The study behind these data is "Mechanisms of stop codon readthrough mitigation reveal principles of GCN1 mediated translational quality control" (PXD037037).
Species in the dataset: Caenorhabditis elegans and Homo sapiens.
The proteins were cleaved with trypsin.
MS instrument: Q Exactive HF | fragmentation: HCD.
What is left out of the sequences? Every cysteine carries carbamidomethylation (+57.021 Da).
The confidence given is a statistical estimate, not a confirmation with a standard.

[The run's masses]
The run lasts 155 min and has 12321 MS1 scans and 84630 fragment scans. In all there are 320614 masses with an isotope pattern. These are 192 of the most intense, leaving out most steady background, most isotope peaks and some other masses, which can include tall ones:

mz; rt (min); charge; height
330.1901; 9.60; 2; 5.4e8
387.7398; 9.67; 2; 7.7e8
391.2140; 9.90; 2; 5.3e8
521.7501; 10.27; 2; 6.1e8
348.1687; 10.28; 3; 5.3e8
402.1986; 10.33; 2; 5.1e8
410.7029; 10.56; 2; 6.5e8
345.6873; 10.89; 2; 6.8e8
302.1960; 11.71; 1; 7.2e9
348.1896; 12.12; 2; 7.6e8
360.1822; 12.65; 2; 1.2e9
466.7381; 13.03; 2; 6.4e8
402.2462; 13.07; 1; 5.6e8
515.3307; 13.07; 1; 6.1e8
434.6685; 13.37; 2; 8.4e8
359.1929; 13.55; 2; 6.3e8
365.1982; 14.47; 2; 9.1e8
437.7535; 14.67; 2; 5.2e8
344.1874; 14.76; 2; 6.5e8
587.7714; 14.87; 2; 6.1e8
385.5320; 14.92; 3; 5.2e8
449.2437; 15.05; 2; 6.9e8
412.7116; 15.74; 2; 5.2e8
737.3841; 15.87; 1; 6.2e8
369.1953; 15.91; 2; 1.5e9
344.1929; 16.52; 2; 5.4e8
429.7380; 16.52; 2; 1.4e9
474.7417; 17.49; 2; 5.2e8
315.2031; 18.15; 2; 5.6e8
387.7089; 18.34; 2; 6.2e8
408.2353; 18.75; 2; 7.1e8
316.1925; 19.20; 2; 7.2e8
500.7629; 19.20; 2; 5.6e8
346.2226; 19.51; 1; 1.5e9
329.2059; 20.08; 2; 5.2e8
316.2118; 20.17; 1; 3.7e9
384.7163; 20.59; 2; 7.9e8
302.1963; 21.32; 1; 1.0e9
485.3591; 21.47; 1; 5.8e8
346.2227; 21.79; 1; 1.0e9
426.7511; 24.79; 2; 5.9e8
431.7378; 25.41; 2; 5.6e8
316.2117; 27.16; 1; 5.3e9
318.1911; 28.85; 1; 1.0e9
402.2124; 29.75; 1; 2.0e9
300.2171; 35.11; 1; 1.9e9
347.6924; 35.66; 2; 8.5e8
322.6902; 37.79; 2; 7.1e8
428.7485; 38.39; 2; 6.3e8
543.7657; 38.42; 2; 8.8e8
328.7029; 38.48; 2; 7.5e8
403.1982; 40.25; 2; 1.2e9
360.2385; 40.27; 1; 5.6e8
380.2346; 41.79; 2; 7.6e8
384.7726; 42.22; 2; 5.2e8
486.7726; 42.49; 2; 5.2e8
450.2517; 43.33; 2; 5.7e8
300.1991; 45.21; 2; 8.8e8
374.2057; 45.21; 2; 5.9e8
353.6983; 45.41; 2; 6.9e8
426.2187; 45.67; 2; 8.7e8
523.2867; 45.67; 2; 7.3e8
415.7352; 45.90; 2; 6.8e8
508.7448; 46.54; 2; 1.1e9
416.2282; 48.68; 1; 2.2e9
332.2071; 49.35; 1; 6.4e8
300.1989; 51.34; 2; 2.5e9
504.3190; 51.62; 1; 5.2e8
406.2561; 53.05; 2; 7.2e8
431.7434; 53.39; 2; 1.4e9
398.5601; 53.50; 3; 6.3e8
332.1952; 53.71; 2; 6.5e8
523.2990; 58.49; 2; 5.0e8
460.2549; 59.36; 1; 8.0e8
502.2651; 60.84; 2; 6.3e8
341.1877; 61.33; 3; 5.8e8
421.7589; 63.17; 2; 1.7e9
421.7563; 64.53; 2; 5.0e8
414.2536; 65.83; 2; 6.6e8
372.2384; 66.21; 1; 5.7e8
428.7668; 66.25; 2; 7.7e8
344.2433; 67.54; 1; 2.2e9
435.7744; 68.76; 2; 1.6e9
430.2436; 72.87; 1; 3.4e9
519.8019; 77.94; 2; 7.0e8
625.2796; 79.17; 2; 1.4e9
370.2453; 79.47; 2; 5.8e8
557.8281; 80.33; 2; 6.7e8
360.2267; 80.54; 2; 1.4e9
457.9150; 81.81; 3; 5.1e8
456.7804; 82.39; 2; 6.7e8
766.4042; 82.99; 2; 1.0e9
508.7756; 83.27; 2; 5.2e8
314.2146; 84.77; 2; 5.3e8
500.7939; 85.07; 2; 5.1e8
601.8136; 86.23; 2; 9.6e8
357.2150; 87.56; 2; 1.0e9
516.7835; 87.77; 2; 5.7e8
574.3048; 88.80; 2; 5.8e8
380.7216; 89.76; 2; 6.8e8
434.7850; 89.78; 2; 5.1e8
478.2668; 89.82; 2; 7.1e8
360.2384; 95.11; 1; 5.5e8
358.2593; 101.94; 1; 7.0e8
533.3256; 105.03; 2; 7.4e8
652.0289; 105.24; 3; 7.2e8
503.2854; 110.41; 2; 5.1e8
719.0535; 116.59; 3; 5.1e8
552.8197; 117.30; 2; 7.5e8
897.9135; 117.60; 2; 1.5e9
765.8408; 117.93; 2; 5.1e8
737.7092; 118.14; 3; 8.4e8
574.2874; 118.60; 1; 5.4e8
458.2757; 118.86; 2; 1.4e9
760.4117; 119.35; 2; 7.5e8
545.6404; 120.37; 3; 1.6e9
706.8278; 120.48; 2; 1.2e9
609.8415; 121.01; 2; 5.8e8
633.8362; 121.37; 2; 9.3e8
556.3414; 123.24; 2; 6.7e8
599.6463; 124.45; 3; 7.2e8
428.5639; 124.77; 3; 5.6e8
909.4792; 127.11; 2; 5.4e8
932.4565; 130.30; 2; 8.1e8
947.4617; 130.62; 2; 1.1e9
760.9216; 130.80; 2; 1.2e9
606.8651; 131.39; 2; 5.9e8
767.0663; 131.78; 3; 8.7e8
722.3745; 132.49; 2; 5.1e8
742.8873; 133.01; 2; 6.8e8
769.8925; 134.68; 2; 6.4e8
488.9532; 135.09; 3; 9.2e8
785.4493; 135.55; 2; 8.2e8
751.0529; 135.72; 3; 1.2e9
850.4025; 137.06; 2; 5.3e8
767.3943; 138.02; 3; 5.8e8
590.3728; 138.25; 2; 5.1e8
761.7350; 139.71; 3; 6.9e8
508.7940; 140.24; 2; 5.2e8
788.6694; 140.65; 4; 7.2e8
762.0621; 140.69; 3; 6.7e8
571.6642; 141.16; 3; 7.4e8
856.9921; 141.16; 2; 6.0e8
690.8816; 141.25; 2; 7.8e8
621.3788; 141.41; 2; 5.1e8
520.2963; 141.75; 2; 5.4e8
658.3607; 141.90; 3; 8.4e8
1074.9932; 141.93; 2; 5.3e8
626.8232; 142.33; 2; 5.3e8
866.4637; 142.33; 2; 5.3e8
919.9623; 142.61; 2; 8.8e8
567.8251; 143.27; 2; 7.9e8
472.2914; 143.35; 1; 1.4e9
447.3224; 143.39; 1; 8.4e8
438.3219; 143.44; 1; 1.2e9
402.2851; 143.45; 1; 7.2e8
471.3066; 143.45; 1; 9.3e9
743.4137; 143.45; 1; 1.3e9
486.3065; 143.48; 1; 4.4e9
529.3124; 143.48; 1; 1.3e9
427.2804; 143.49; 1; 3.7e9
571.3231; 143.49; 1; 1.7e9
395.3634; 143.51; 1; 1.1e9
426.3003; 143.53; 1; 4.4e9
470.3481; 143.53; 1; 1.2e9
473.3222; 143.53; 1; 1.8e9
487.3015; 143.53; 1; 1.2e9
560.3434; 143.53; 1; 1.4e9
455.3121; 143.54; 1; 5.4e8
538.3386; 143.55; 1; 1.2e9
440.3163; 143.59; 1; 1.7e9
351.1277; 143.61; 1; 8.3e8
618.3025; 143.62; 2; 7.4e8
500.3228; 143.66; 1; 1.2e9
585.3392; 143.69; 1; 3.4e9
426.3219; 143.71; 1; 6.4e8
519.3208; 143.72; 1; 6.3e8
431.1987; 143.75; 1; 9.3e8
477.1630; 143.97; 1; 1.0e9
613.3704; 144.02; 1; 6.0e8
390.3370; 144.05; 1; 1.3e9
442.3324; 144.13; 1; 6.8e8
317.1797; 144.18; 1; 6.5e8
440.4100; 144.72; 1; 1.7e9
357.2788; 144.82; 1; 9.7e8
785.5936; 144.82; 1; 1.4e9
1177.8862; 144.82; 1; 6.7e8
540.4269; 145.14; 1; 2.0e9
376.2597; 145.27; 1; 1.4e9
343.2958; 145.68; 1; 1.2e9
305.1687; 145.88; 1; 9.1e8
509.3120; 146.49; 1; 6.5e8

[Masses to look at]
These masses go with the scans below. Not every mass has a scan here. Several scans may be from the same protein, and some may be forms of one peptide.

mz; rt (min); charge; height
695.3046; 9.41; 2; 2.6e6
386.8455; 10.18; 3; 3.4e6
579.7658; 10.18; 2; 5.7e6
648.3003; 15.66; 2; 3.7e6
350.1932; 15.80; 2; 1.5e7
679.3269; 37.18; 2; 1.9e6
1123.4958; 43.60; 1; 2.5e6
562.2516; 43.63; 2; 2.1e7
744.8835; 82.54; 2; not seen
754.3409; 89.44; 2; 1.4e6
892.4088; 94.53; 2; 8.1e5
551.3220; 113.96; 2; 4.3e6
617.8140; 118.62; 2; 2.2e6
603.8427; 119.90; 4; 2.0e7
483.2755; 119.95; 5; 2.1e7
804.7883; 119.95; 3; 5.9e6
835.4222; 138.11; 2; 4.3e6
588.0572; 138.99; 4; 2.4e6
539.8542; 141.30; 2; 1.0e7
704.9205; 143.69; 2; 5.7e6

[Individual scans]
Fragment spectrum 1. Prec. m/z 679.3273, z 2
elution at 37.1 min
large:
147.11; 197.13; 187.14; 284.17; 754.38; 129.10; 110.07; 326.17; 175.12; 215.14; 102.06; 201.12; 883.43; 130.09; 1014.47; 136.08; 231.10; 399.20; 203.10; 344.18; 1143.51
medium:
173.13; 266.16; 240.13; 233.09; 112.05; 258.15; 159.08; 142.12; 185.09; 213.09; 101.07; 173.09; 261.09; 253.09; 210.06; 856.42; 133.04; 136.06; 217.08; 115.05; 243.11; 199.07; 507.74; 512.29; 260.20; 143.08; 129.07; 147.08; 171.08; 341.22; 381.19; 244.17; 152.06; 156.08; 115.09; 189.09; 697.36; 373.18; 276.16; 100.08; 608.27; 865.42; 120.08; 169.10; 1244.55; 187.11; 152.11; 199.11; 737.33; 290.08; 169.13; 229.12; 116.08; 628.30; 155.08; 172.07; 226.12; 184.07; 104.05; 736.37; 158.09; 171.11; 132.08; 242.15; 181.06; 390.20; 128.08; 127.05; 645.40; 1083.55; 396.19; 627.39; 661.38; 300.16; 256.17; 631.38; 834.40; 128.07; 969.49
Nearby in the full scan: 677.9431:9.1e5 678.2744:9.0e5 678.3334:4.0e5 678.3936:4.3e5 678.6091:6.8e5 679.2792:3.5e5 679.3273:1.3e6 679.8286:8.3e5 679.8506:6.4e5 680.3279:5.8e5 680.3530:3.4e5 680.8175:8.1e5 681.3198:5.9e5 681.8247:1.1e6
Explained peaks: imm. Q at 101.07; imm. E at 102.06; imm. M at 104.05; imm. H at 110.07; y1-H2O at 129.10; y1-NH3 at 130.09; y1 at 147.11; a2 at 187.14; b2-H2O at 197.13; b2 at 215.14; internal GGQ at 243.11; y2-H2O at 266.16; y2 at 284.17; b3-H2O at 326.17; b3 at 344.18; y3-H2O at 381.19; y3 at 399.20; y9(2+) at 507.74; y4 at 512.29; y6 at 697.36; y7-H2O at 736.37; y7 at 754.38; y8-H2O at 865.42; y8 at 883.43; y9 at 1014.47; y10 at 1143.51; y11 at 1244.55
Best match: LTEMEGGQIDHK (99%)
Source protein: Mitochondrial proton/calcium exchanger protein (letm-1, Q9XVM0)

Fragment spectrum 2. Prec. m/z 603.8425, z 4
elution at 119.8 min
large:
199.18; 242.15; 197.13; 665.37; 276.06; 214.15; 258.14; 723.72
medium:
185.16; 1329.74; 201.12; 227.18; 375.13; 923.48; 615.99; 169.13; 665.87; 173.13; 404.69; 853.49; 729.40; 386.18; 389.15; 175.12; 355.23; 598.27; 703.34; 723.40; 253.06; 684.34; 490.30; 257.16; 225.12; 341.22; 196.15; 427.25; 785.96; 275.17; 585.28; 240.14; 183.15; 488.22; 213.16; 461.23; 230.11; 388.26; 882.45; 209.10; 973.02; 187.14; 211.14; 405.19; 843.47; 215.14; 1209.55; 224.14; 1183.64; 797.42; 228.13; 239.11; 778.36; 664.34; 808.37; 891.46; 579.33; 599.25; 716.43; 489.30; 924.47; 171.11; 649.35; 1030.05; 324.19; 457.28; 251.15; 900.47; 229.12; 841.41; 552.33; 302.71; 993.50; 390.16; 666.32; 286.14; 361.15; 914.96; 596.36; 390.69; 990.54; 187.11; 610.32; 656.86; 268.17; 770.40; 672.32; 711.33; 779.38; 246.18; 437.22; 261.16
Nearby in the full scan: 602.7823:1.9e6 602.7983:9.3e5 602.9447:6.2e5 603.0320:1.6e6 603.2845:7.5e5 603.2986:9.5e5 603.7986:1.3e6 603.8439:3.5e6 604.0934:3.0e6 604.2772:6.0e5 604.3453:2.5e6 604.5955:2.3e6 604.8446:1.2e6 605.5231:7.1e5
Explained peaks: a2 at 199.18; b2 at 227.18; y2-H2O at 257.16; y2-NH3 at 258.14; y2 at 275.17; internal QLV at 341.22; b3 at 355.23; internal VCD at 375.13; y3 at 388.26; internal CDI at 389.15; y7(2+) at 427.25; internal LVCD at 488.22; y4 at 489.30; y9(2+) at 552.33; y15(3+) at 615.99; y11-NH3(2+) at 656.86; y11(2+) at 665.37; y6 at 716.43; y12(2+) at 729.40; y13(2+) at 785.96; y14(2+) at 843.47; y7 at 853.49; y15-NH3(2+) at 914.96; y15(2+) at 923.48; y16(2+) at 973.02; y8 at 990.54; y11 at 1329.74
Best match: LLQLVCDIKPELHHNLTLQK (99%)
Source protein: Probable V-type proton ATPase subunit G (vha-10, P91303)

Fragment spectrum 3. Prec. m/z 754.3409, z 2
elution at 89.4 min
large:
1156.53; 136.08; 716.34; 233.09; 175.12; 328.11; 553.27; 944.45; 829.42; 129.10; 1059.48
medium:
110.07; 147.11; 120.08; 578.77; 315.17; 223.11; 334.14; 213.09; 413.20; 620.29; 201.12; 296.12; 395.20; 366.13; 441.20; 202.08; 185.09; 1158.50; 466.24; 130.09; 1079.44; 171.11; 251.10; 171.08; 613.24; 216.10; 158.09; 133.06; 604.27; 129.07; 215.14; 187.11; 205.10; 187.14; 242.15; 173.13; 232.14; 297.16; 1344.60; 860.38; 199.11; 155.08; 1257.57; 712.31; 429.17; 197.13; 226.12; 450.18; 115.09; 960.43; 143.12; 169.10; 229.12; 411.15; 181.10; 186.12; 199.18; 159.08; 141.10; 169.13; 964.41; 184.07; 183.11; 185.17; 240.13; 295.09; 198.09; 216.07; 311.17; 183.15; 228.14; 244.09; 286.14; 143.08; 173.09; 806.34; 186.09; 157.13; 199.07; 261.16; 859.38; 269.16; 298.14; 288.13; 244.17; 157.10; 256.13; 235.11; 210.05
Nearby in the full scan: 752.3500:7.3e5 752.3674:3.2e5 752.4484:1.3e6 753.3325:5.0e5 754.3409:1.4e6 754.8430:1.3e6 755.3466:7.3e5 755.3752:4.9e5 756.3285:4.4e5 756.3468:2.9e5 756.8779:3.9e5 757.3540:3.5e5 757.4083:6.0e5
Explained peaks: imm. Y at 136.08; y1-NH3 at 158.09; internal SA at 159.08; internal TP-CO at 171.11; y1 at 175.12; internal TP-H2O at 181.10; internal PD-CO at 185.09; internal TP at 199.11; internal DI-CO at 201.12; internal PD at 213.09; a2 at 223.11; internal DI at 229.12; y2 at 232.14; b2-H2O at 233.09; internal AY at 235.11; b2 at 251.10; internal STP at 286.14; internal PDD at 328.11; b3-H2O at 334.14; y3 at 395.20; internal PDDI at 441.20; y4 at 466.24; y5 at 553.27; y10(2+) at 578.77; internal PDDIY at 604.27; y11-H2O(2+) at 620.29; y6 at 716.34; y7 at 829.42; y8 at 944.45; y9 at 1059.48; y10 at 1156.53; y11 at 1257.57; y12 at 1344.60
Best match: YSTPDDIYSAYGR (99%)
Source protein: CX domain-containing protein (C44C10.9, A4UVK2)

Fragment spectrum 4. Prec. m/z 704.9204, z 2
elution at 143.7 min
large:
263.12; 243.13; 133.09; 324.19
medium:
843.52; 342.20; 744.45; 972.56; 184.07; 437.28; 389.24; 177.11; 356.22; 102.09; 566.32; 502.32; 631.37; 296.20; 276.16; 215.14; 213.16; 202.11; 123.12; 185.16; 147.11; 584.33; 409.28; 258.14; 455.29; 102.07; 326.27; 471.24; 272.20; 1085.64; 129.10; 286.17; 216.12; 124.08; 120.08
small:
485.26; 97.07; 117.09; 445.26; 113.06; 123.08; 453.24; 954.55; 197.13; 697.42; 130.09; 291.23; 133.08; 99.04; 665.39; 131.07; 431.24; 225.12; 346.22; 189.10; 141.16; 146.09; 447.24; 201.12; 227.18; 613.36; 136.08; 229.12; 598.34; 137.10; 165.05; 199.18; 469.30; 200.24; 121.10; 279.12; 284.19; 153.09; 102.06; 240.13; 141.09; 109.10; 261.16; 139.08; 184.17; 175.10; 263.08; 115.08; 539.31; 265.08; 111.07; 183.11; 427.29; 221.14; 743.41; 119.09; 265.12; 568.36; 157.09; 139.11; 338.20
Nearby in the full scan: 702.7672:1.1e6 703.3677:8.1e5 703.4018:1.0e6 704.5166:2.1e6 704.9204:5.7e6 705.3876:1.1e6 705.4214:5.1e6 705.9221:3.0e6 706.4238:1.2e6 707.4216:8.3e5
Explained peaks: imm. E at 102.06; y1-H2O at 129.10; y1-NH3 at 130.09; y1 at 147.11; a2 at 197.13; b2 at 225.12; y2-H2O at 258.14; y2 at 276.16; a3 at 296.20; b3 at 324.19; internal VLE at 342.20; internal IEL at 356.22; y3 at 389.24; a4 at 409.28; b4 at 437.28; internal LVLE at 455.29; internal IELL at 469.30; internal EVIE at 471.24; internal ELLE at 485.26; y4 at 502.32; b5 at 566.32; y5-H2O at 613.36; y5 at 631.37; b6 at 665.39; y6 at 744.45; y7 at 843.52; y8-H2O at 954.55; y8 at 972.56; y9 at 1085.64
Best match: (pyro)-QLVLEVIELLEK (99%)
Source protein: Mitochondrial proton/calcium exchanger protein (letm-1, Q9XVM0)

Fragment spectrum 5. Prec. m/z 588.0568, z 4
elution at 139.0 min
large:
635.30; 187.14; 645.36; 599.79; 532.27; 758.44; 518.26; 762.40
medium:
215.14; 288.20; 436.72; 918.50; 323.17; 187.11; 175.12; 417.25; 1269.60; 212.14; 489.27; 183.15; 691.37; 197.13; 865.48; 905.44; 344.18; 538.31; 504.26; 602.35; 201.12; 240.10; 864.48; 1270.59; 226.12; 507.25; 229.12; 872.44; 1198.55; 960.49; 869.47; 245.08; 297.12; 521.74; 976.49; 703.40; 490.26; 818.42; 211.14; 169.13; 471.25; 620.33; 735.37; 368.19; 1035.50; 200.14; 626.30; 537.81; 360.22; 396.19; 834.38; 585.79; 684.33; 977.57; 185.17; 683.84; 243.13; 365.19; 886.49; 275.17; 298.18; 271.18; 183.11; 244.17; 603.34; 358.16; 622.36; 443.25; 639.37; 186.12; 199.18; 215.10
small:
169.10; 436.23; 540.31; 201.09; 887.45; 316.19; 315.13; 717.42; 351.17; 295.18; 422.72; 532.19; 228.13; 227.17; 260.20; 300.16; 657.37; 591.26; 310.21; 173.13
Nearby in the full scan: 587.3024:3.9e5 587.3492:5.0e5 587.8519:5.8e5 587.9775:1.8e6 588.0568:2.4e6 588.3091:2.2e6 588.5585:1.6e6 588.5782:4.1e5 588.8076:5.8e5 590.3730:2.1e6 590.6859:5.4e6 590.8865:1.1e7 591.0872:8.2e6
Explained peaks: internal AP at 169.10; y1 at 175.12; internal IL-CO at 199.18; a2 at 200.14; internal LD-CO at 201.12; internal EL-CO at 215.14; internal PQ at 226.12; internal IL at 227.17; b2 at 228.13; internal LD at 229.12; internal EL at 243.13; internal DE at 245.08; y2-NH3 at 271.18; y2 at 288.20; internal LAD at 300.16; internal PPQ at 323.17; internal LDE at 358.16; b3 at 365.19; b7(2+) at 368.19; y3 at 417.25; b4 at 436.23; b8(2+) at 436.72; b9(2+) at 518.26; y4 at 532.27; b10(2+) at 599.79; b11-H2O(2+) at 626.30; b11(2+) at 635.30; y5 at 645.36; b12(2+) at 683.84; b7 at 735.37; y6 at 758.44; y7-NH3 at 869.47; b8 at 872.44; y7 at 886.49; b9 at 1035.50; b10 at 1198.55; b11 at 1269.60
Best match: NLHALADHYYAPPQILDELR (99%)
Source protein: RNA-binding protein NOB1 (nobh-1, Q9N3D3)
Looks chimeric with: VPIFQIDLTK, 2+, precursor 587.35. Ions: b2 at 197.13; b3 at 310.21; y6 at 717.42; y7 at 864.48; y8 at 977.57

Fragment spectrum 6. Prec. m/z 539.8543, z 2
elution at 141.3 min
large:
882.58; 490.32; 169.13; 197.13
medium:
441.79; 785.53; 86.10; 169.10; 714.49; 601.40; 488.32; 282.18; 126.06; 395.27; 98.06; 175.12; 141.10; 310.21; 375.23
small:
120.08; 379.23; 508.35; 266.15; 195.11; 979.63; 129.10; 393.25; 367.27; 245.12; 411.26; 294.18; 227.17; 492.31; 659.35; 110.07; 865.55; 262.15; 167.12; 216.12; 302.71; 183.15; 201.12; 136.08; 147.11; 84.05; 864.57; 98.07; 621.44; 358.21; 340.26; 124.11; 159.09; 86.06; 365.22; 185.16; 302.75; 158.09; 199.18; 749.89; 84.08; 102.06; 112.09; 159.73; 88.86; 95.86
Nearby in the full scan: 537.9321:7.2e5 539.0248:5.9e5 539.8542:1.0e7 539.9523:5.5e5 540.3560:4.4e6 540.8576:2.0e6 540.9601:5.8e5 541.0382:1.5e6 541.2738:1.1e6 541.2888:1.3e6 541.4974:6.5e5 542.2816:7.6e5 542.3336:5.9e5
Explained peaks: imm. L/I at 86.10; imm. R-NH3 at 112.09; internal PA-CO at 141.10; y1-NH3 at 158.09; internal PP-CO at 167.12; internal PA at 169.10; a2 at 169.13; y1 at 175.12; internal PP at 195.11; b2 at 197.13; internal LL-CO at 199.18; internal LS at 201.12; internal LL at 227.17; y2-NH3 at 245.12; y2 at 262.15; internal PPA at 266.15; internal PAL at 282.18; b3 at 294.18; internal LLL at 340.26; y3-NH3 at 358.21; b4 at 365.22; y3 at 375.23; internal PPAL at 379.23; internal PALL at 395.27; y8(2+) at 441.79; y4 at 488.32; y9(2+) at 490.32; internal PALLL at 508.35; y5 at 601.40; internal PALLLL at 621.44; y6 at 714.49; y7 at 785.53; y8-H2O at 864.57; y8-NH3 at 865.55; y8 at 882.58; y9 at 979.63
Best match: VPPALLLLSR (99%)
Source protein: Mitochondrial proton/calcium exchanger protein (letm-1, Q9XVM0)

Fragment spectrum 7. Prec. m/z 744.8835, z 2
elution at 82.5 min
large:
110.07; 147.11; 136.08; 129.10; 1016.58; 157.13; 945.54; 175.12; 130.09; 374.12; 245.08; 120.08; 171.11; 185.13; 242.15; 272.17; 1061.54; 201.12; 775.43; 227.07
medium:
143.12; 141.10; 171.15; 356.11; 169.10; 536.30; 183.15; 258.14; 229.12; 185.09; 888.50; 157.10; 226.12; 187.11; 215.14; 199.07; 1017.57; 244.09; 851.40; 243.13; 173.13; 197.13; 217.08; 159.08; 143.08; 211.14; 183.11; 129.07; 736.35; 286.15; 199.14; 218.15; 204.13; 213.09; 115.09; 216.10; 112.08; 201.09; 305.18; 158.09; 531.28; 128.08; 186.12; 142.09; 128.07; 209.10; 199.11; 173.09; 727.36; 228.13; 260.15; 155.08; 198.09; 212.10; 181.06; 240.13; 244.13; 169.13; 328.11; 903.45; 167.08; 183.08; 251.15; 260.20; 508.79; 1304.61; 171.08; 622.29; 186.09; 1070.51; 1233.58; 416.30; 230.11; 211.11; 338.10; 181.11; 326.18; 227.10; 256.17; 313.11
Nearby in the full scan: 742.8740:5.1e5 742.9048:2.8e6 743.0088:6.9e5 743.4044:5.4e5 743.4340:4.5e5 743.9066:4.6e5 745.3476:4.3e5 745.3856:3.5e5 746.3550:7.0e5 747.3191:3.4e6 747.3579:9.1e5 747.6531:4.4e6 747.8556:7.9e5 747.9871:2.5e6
Explained peaks: y1-H2O at 129.10; y1-NH3 at 130.09; y1 at 147.11; a2 at 217.08; b2-H2O at 227.07; internal VAG at 228.13; internal AGL at 242.15; b2 at 245.08; b3-H2O at 356.11; b3 at 374.12; y3 at 416.30; y9(2+) at 508.79; y6 at 775.43; y8 at 945.54; y9 at 1016.58
Best match: EDEVAGLTEEIRK (98%)
Source protein: Mitochondrial proton/calcium exchanger protein (letm-1, Q9XVM0)

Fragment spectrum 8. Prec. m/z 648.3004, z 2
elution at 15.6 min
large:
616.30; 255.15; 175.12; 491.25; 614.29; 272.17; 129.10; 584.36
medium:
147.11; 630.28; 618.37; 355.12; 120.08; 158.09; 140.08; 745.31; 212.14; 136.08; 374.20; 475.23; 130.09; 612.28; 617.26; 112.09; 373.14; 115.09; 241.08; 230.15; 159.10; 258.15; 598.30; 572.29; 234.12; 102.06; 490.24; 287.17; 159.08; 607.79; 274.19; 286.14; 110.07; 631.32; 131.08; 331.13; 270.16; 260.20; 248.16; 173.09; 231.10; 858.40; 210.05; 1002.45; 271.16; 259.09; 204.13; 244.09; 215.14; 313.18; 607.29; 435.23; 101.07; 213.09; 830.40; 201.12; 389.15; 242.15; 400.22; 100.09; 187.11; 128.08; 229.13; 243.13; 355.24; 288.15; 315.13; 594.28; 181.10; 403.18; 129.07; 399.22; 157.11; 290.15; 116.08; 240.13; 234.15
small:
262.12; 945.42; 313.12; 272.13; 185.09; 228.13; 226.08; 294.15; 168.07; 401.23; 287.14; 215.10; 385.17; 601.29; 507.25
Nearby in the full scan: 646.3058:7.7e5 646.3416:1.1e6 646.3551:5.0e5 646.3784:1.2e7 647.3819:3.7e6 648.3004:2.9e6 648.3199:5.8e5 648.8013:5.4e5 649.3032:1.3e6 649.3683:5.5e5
Explained peaks: imm. Q at 101.07; imm. E at 102.06; imm. R-NH3 at 112.09; y1-H2O at 129.10; y1-NH3 at 130.09; y1 at 147.11; y2-CH4SO at 230.15; b2 at 272.13; y3-CH4SO at 287.17; y2 at 294.15; y4-CH4SO at 374.20; p-CH4SO(2+) at 616.30; b5 at 617.26; b6 at 745.31; a7 at 830.40; b7 at 858.40; b8 at 945.42; b9 at 1002.45
Best match: RDTEDQISGM(ox)K (90%)
Source protein: Probable V-type proton ATPase subunit G (vha-10, P91303)

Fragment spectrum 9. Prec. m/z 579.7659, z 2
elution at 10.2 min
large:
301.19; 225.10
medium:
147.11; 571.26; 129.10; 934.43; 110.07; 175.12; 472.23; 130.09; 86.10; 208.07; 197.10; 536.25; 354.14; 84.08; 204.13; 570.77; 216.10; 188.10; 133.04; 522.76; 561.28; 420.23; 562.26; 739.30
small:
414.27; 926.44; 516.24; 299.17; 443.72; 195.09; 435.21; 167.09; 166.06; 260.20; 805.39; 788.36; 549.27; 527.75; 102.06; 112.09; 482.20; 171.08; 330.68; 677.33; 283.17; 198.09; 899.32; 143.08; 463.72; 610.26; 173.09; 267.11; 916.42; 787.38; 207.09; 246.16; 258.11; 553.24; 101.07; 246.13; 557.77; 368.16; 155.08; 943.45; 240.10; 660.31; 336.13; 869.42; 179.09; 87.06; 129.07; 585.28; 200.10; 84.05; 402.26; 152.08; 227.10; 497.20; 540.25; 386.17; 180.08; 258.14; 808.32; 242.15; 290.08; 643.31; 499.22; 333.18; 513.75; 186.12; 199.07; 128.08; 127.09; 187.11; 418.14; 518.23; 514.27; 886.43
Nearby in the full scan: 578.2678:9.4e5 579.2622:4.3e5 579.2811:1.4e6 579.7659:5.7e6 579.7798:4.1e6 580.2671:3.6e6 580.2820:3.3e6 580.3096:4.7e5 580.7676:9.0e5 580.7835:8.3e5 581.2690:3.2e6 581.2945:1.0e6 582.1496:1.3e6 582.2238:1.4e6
Explained peaks: imm. E-H2O at 84.05; imm. K-NH3 at 84.08; imm. L/I at 86.10; imm. Q at 101.07; imm. E at 102.06; imm. H at 110.07; y1-H2O at 129.10; y1-NH3 at 130.09; imm. C(cam) at 133.04; y1 at 147.11; a2 at 197.10; b2-H2O at 207.09; b2 at 225.10; y2 at 260.20; b3-H2O at 336.13; b3 at 354.14; internal EQQ-H2O at 368.16; internal EQQ at 386.17; internal QEC at 418.14; y3 at 420.23; b4 at 482.20; y8(2+) at 536.25; y4 at 549.27; b5 at 610.26; y5 at 677.33; b6 at 739.30; y6-H2O at 787.38; y6-NH3 at 788.36; y6 at 805.39; b7 at 899.32; y7-H2O at 916.42; y7 at 934.43
Best match: SHEQQECIK (99%)
Source protein: Cuticle collagen 39 (col-39, Q09455)

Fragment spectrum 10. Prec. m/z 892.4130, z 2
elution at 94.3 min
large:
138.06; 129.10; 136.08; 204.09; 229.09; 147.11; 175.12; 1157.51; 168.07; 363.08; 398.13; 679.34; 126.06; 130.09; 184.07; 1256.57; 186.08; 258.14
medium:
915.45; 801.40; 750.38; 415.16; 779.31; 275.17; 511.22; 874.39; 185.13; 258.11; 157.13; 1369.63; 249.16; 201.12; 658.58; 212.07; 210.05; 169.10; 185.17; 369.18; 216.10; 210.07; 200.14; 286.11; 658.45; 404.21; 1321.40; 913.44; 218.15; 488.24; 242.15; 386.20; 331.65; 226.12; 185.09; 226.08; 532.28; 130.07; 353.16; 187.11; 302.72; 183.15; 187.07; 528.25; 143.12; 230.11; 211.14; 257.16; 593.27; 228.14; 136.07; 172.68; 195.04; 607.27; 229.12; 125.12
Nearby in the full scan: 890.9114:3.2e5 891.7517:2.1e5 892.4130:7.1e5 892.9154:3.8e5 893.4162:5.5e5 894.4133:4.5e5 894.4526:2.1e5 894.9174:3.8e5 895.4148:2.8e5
Explained peaks: y1-H2O at 129.10; y1-NH3 at 130.09; imm. Y at 136.08; y1 at 147.11; b2-NH3 at 212.07; b2 at 229.09; y2-H2O at 257.16; y2-NH3 at 258.14; y2 at 275.17; b3 at 286.11; y3-H2O at 386.20; b4-NH3 at 398.13; y3 at 404.21; b4 at 415.16; b5-NH3 at 511.22; b5 at 528.25; y4 at 532.28; y5 at 679.34; y6 at 750.38; y7 at 913.44; y9 at 1157.51; y10 at 1256.57
Best match: NNGELVDEYAFQEQK (99%)
Source protein: CX domain-containing protein (C44C10.9, A4UVK2)

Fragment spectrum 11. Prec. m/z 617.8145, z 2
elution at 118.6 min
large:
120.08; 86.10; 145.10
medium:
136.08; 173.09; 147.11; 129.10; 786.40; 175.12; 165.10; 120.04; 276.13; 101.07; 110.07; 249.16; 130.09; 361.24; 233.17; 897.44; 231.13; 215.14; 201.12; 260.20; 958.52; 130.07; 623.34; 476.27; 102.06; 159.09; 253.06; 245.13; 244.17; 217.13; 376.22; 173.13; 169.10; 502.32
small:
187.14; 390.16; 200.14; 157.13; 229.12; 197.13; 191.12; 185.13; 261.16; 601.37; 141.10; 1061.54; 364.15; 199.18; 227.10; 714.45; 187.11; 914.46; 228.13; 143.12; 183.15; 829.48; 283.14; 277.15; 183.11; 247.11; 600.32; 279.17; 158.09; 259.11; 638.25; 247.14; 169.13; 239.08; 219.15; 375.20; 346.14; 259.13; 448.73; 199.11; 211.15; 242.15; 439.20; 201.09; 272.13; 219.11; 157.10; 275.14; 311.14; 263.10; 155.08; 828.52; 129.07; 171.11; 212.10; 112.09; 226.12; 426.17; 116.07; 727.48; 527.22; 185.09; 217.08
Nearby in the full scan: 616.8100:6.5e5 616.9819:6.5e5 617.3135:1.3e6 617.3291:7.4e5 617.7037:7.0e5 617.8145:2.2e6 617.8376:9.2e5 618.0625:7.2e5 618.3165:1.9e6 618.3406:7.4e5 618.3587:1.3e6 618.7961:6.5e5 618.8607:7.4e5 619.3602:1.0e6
Explained peaks: imm. L/I at 86.10; imm. Q at 101.07; imm. F at 120.08; y1-H2O at 129.10; y1-NH3 at 130.09; imm. Y at 136.08; a2 at 145.10; y1 at 147.11; b2-H2O at 155.08; b2 at 173.09; internal TL-CO at 187.14; internal AF-CO at 191.12; internal TL-H2O at 197.13; internal TL at 215.14; internal DT at 217.08; internal AF at 219.11; y2 at 260.20; internal FD at 263.10; internal FQ at 276.13; internal YF-CO at 283.14; internal YF at 311.14; internal FDT-H2O at 346.14; y3 at 361.24; internal FDT at 364.15; internal YFD at 426.17; internal FQY at 439.20; y7-H2O(2+) at 448.73; y4 at 476.27; internal YFDT at 527.22; y5 at 623.34; y6 at 786.40; y7-NH3 at 897.44; y7 at 914.46; y8 at 1061.54
Best match: TAFQYFDTLK via the M+1 peak (99%)
Source protein: WSN domain-containing protein (CELE_W03F11.4, O01777)

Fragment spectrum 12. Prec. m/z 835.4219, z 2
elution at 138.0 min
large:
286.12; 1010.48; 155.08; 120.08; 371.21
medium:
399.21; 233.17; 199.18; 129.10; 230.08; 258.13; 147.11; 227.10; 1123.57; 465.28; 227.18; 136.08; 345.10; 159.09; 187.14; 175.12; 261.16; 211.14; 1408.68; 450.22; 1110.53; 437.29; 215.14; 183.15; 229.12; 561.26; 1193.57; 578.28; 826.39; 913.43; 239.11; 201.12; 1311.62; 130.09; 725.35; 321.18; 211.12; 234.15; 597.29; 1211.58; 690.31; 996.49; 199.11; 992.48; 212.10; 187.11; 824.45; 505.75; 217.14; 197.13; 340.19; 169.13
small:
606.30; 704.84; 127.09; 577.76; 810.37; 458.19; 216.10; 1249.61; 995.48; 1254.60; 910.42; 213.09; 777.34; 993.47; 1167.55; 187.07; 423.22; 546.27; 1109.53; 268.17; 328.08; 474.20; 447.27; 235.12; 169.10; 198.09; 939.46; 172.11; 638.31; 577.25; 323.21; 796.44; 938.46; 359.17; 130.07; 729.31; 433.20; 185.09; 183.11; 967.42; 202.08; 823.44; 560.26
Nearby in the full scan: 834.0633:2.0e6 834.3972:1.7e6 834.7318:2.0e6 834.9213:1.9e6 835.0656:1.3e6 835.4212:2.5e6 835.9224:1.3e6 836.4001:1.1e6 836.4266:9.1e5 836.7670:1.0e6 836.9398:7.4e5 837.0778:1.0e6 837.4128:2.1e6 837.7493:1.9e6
Explained peaks: imm. F at 120.08; y1-H2O at 129.10; y1-NH3 at 130.09; y1 at 147.11; a2 at 233.17; y2 at 234.15; b2 at 261.16; internal PGM at 286.12; y3 at 321.18; internal PGML at 399.21; y4 at 450.22; y9(2+) at 505.75; b5 at 546.27; y5-NH3 at 561.26; y5 at 578.28; internal PSTFQE at 690.31; y13(2+) at 704.84; y6 at 725.35; y7 at 826.39; y8 at 913.43; y9-H2O at 992.48; y9-NH3 at 993.47; y9 at 1010.48; y10 at 1123.57; y11 at 1254.60; y12 at 1311.62; y13 at 1408.68
Best match: LFPGMLPSTFQESSK via the M+1 peak (99%)
Source protein: Mitochondrial proton/calcium exchanger protein (letm-1, Q9XVM0)

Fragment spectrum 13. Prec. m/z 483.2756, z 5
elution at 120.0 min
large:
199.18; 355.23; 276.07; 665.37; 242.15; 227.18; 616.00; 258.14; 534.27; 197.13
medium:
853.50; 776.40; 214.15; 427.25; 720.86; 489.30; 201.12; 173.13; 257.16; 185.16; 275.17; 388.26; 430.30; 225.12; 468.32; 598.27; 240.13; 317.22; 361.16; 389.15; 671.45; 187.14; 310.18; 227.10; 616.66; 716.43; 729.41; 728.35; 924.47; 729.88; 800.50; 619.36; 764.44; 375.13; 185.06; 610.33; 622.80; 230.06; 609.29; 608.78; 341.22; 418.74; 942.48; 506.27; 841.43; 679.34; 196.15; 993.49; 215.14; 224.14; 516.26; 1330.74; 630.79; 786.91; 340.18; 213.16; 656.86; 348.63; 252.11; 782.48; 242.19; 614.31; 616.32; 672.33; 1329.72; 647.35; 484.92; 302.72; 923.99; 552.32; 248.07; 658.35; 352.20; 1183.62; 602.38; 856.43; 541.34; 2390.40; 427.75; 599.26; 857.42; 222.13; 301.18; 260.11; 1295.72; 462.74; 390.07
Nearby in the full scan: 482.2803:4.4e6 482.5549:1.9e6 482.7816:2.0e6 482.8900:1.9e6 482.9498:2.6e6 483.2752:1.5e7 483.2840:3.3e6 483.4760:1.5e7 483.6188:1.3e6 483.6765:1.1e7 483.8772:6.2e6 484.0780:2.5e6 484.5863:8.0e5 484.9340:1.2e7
The same neutral mass as scan 2, in a different charge state and at about the same time. Shared peaks include scan 2's y6, y7, y7(2+), y9(2+), y11, y11(2+), y12(2+) and y15(3+).
Explained peaks: a2 at 199.18; b2 at 227.18; y2-H2O at 257.16; y2-NH3 at 258.14; y2 at 275.17; internal PEL at 340.18; internal QLV at 341.22; b3 at 355.23; internal VCD at 375.13; y3 at 388.26; internal CDI at 389.15; y7-NH3(2+) at 418.74; y7(2+) at 427.25; b4 at 468.32; y4 at 489.30; y9(2+) at 552.32; y5 at 602.38; internal PELHH at 614.31; y15(3+) at 616.00; y11-NH3(2+) at 656.86; y11(2+) at 665.37; y6 at 716.43; internal PELHHN at 728.35; y12(2+) at 729.41; y7 at 853.50; y11 at 1329.72; y11+i at 1330.74
Best match: LLQLVCDIKPELHHNLTLQK (99%)
Source protein: Probable V-type proton ATPase subunit G (vha-10, P91303)
Looks chimeric with: FRETIELQIGLK, 3+, precursor 482.95. Ions: y3 at 317.22; y4 at 430.30; b4 at 534.27; b5 at 647.35; y6 at 671.45; b6 at 776.40

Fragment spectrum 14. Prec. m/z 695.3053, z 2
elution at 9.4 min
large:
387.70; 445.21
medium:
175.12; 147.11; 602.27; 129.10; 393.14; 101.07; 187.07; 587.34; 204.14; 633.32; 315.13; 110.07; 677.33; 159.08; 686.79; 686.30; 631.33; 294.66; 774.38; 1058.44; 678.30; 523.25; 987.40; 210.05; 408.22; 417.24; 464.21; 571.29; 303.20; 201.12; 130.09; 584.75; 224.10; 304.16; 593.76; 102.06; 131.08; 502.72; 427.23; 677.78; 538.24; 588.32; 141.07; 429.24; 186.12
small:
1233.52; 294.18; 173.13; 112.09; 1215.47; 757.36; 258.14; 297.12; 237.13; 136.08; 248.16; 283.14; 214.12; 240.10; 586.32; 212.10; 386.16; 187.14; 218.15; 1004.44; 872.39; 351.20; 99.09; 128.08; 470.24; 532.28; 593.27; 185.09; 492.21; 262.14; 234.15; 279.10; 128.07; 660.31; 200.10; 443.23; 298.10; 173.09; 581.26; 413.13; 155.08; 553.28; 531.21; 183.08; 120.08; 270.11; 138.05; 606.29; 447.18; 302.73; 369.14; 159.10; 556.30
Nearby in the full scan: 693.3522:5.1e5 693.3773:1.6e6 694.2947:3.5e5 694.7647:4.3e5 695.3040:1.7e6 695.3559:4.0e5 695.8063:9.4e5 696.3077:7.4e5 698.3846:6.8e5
Explained peaks: imm. Q at 101.07; imm. E at 102.06; imm. R-NH3 at 112.09; a2 at 159.08; y1 at 175.12; b2 at 187.07; internal QA at 200.10; b3-H2O at 297.12; b3-NH3 at 298.10; y2 at 304.16; b3 at 315.13; b4-NH3 at 369.14; b4 at 386.16; y6(2+) at 387.70; y3-NH3 at 443.23; y7(2+) at 445.21; y8(2+) at 502.72; y9(2+) at 538.24; y4-NH3 at 571.29; y4 at 588.32; y10-H2O(2+) at 593.27; y10-NH3(2+) at 593.76; y10(2+) at 602.27; p-H2O(2+) at 686.30; p-NH3(2+) at 686.79; y6-NH3 at 757.36; y6 at 774.38; y7-NH3 at 872.39; y8-NH3 at 987.40; y8 at 1004.44; y9-NH3 at 1058.44; b11 at 1215.47
Best match: GEQADDGEQRER (99%)
Source protein: Mitochondrial proton/calcium exchanger protein (letm-1, Q9XVM0)

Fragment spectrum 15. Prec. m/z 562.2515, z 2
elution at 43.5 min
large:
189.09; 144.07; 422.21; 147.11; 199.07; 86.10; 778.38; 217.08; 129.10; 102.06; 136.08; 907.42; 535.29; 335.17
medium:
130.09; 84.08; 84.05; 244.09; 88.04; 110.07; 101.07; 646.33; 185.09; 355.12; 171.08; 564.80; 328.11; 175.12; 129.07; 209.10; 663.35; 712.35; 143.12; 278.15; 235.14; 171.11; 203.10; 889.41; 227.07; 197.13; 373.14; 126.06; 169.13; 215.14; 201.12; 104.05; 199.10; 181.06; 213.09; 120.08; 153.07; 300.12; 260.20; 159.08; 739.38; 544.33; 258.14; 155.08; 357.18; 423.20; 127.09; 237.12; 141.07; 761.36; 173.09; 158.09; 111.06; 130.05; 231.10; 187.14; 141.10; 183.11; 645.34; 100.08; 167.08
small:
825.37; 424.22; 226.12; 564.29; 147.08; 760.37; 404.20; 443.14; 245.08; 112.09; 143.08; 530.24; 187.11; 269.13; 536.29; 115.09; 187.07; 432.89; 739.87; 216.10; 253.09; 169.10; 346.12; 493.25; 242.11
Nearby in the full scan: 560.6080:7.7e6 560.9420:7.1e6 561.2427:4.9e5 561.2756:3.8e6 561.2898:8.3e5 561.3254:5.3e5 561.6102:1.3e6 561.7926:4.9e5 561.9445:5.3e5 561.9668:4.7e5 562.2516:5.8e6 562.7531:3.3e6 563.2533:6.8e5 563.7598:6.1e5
Explained peaks: imm. E-H2O at 84.05; imm. K-NH3 at 84.08; imm. L/I at 86.10; a1 at 88.04; imm. Q at 101.07; imm. E at 102.06; imm. M at 104.05; y1-H2O at 129.10; y1-NH3 at 130.09; y1 at 147.11; internal IS-H2O at 183.11; a2 at 189.09; b2-H2O at 199.07; internal IS at 201.12; internal TE-CO at 203.10; internal TE-H2O at 213.09; internal DQ-CO at 216.10; b2 at 217.08; internal ED-H2O at 227.07; internal TE at 231.10; internal DQ at 244.09; internal ED at 245.08; internal ISG at 258.14; y2 at 278.15; b3-H2O at 328.11; y3 at 335.17; b3 at 346.12; internal EDQ-H2O at 355.12; internal EDQ at 373.14; y4-H2O at 404.20; y4 at 422.21; b4-H2O at 443.14; y5 at 535.29; y6-H2O at 645.34; y6-NH3 at 646.33; y6 at 663.35; y7-H2O at 760.37; y7-NH3 at 761.36; y7 at 778.38; y8-H2O at 889.41; y8 at 907.42
Best match: DTEDQISGMK (99%)
Source protein: Probable V-type proton ATPase subunit G (vha-10, P91303)

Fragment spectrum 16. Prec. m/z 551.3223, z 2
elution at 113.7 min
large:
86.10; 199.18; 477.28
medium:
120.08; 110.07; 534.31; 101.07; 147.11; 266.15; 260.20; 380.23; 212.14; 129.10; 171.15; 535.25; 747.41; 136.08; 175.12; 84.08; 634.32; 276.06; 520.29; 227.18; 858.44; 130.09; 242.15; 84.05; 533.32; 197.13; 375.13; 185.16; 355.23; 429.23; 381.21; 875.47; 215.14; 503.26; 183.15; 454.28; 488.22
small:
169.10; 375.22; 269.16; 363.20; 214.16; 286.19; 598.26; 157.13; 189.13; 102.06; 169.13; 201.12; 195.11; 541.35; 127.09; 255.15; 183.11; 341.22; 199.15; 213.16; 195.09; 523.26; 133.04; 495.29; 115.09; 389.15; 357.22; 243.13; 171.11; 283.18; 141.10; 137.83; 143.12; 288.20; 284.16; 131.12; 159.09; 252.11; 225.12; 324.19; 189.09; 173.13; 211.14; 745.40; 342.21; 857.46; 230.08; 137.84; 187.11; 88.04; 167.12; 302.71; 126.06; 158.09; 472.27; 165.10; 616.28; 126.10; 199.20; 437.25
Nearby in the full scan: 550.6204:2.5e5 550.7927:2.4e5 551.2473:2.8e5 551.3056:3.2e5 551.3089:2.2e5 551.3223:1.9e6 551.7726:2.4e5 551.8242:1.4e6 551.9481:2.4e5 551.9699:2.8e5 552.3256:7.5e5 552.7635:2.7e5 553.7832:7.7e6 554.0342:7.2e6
Explained peaks: imm. Q-NH3 at 84.05; imm. K-NH3 at 84.08; imm. L/I at 86.10; imm. D at 88.04; imm. Q at 101.07; y1-H2O at 129.10; y1-NH3 at 130.09; imm. C(cam) at 133.04; y1 at 147.11; a2 at 199.18; b2 at 227.18; y2 at 260.20; internal QLV at 341.22; b3 at 355.23; internal VCD at 375.13; y3 at 375.22; internal CDI at 389.15; y7-H2O(2+) at 429.23; internal LVCD at 488.22; y4 at 535.25; y5 at 634.32; y6 at 747.41; y7-H2O at 857.46; y7-NH3 at 858.44; y7 at 875.47
Best match: LLQLVCDIK (99%)
Source protein: Probable V-type proton ATPase subunit G (vha-10, P91303)

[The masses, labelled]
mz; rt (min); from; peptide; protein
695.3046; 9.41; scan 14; GEQADDGEQRER; letm-1
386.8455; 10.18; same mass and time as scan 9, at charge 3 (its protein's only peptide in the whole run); SHEQQECIK; col-39 (rests on one peptide)
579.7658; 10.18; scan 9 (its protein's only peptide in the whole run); SHEQQECIK; col-39 (rests on one peptide)
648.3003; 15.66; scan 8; RDTEDQISGM(ox)K; vha-10
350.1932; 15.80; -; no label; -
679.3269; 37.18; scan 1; LTEMEGGQIDHK; letm-1
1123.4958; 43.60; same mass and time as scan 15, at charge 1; DTEDQISGMK; vha-10
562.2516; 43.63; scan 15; DTEDQISGMK; vha-10
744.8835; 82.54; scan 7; EDEVAGLTEEIRK; letm-1
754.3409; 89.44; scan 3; YSTPDDIYSAYGR; C44C10.9
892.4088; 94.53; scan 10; NNGELVDEYAFQEQK; C44C10.9
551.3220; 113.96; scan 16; LLQLVCDIK; vha-10
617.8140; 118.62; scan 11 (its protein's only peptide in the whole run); TAFQYFDTLK via the M+1 peak; WSN domain-containing protein (O01777) (rests on one peptide)
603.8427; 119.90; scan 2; LLQLVCDIKPELHHNLTLQK; vha-10
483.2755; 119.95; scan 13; LLQLVCDIKPELHHNLTLQK; vha-10
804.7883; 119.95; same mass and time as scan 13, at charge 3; LLQLVCDIKPELHHNLTLQK; vha-10
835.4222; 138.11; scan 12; LFPGMLPSTFQESSK via the M+1 peak; letm-1
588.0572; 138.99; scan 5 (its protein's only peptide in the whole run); NLHALADHYYAPPQILDELR; nobh-1 (rests on one peptide)
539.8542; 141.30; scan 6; VPPALLLLSR; letm-1
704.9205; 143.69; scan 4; (pyro)-QLVLEVIELLEK; letm-1

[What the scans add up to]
- Scans 1, 4, 6, 7, 12 and 14: 6 peptides of Mitochondrial proton/calcium exchanger protein (letm-1, Q9XVM0). These scans cover residues 169-183, 351-360, 393-404, 621-632, 651-662 and 683-695 of its 784 residues.
- Scans 2, 8, 13, 15 and 16: 4 peptides of Probable V-type proton ATPase subunit G (vha-10, P91303). These scans cover residues 75-85 and 99-118 of its 126 residues.
- Scans 3 and 10: 2 peptides of CX domain-containing protein (C44C10.9, A4UVK2). These scans cover residues 116-143 of its 234 residues.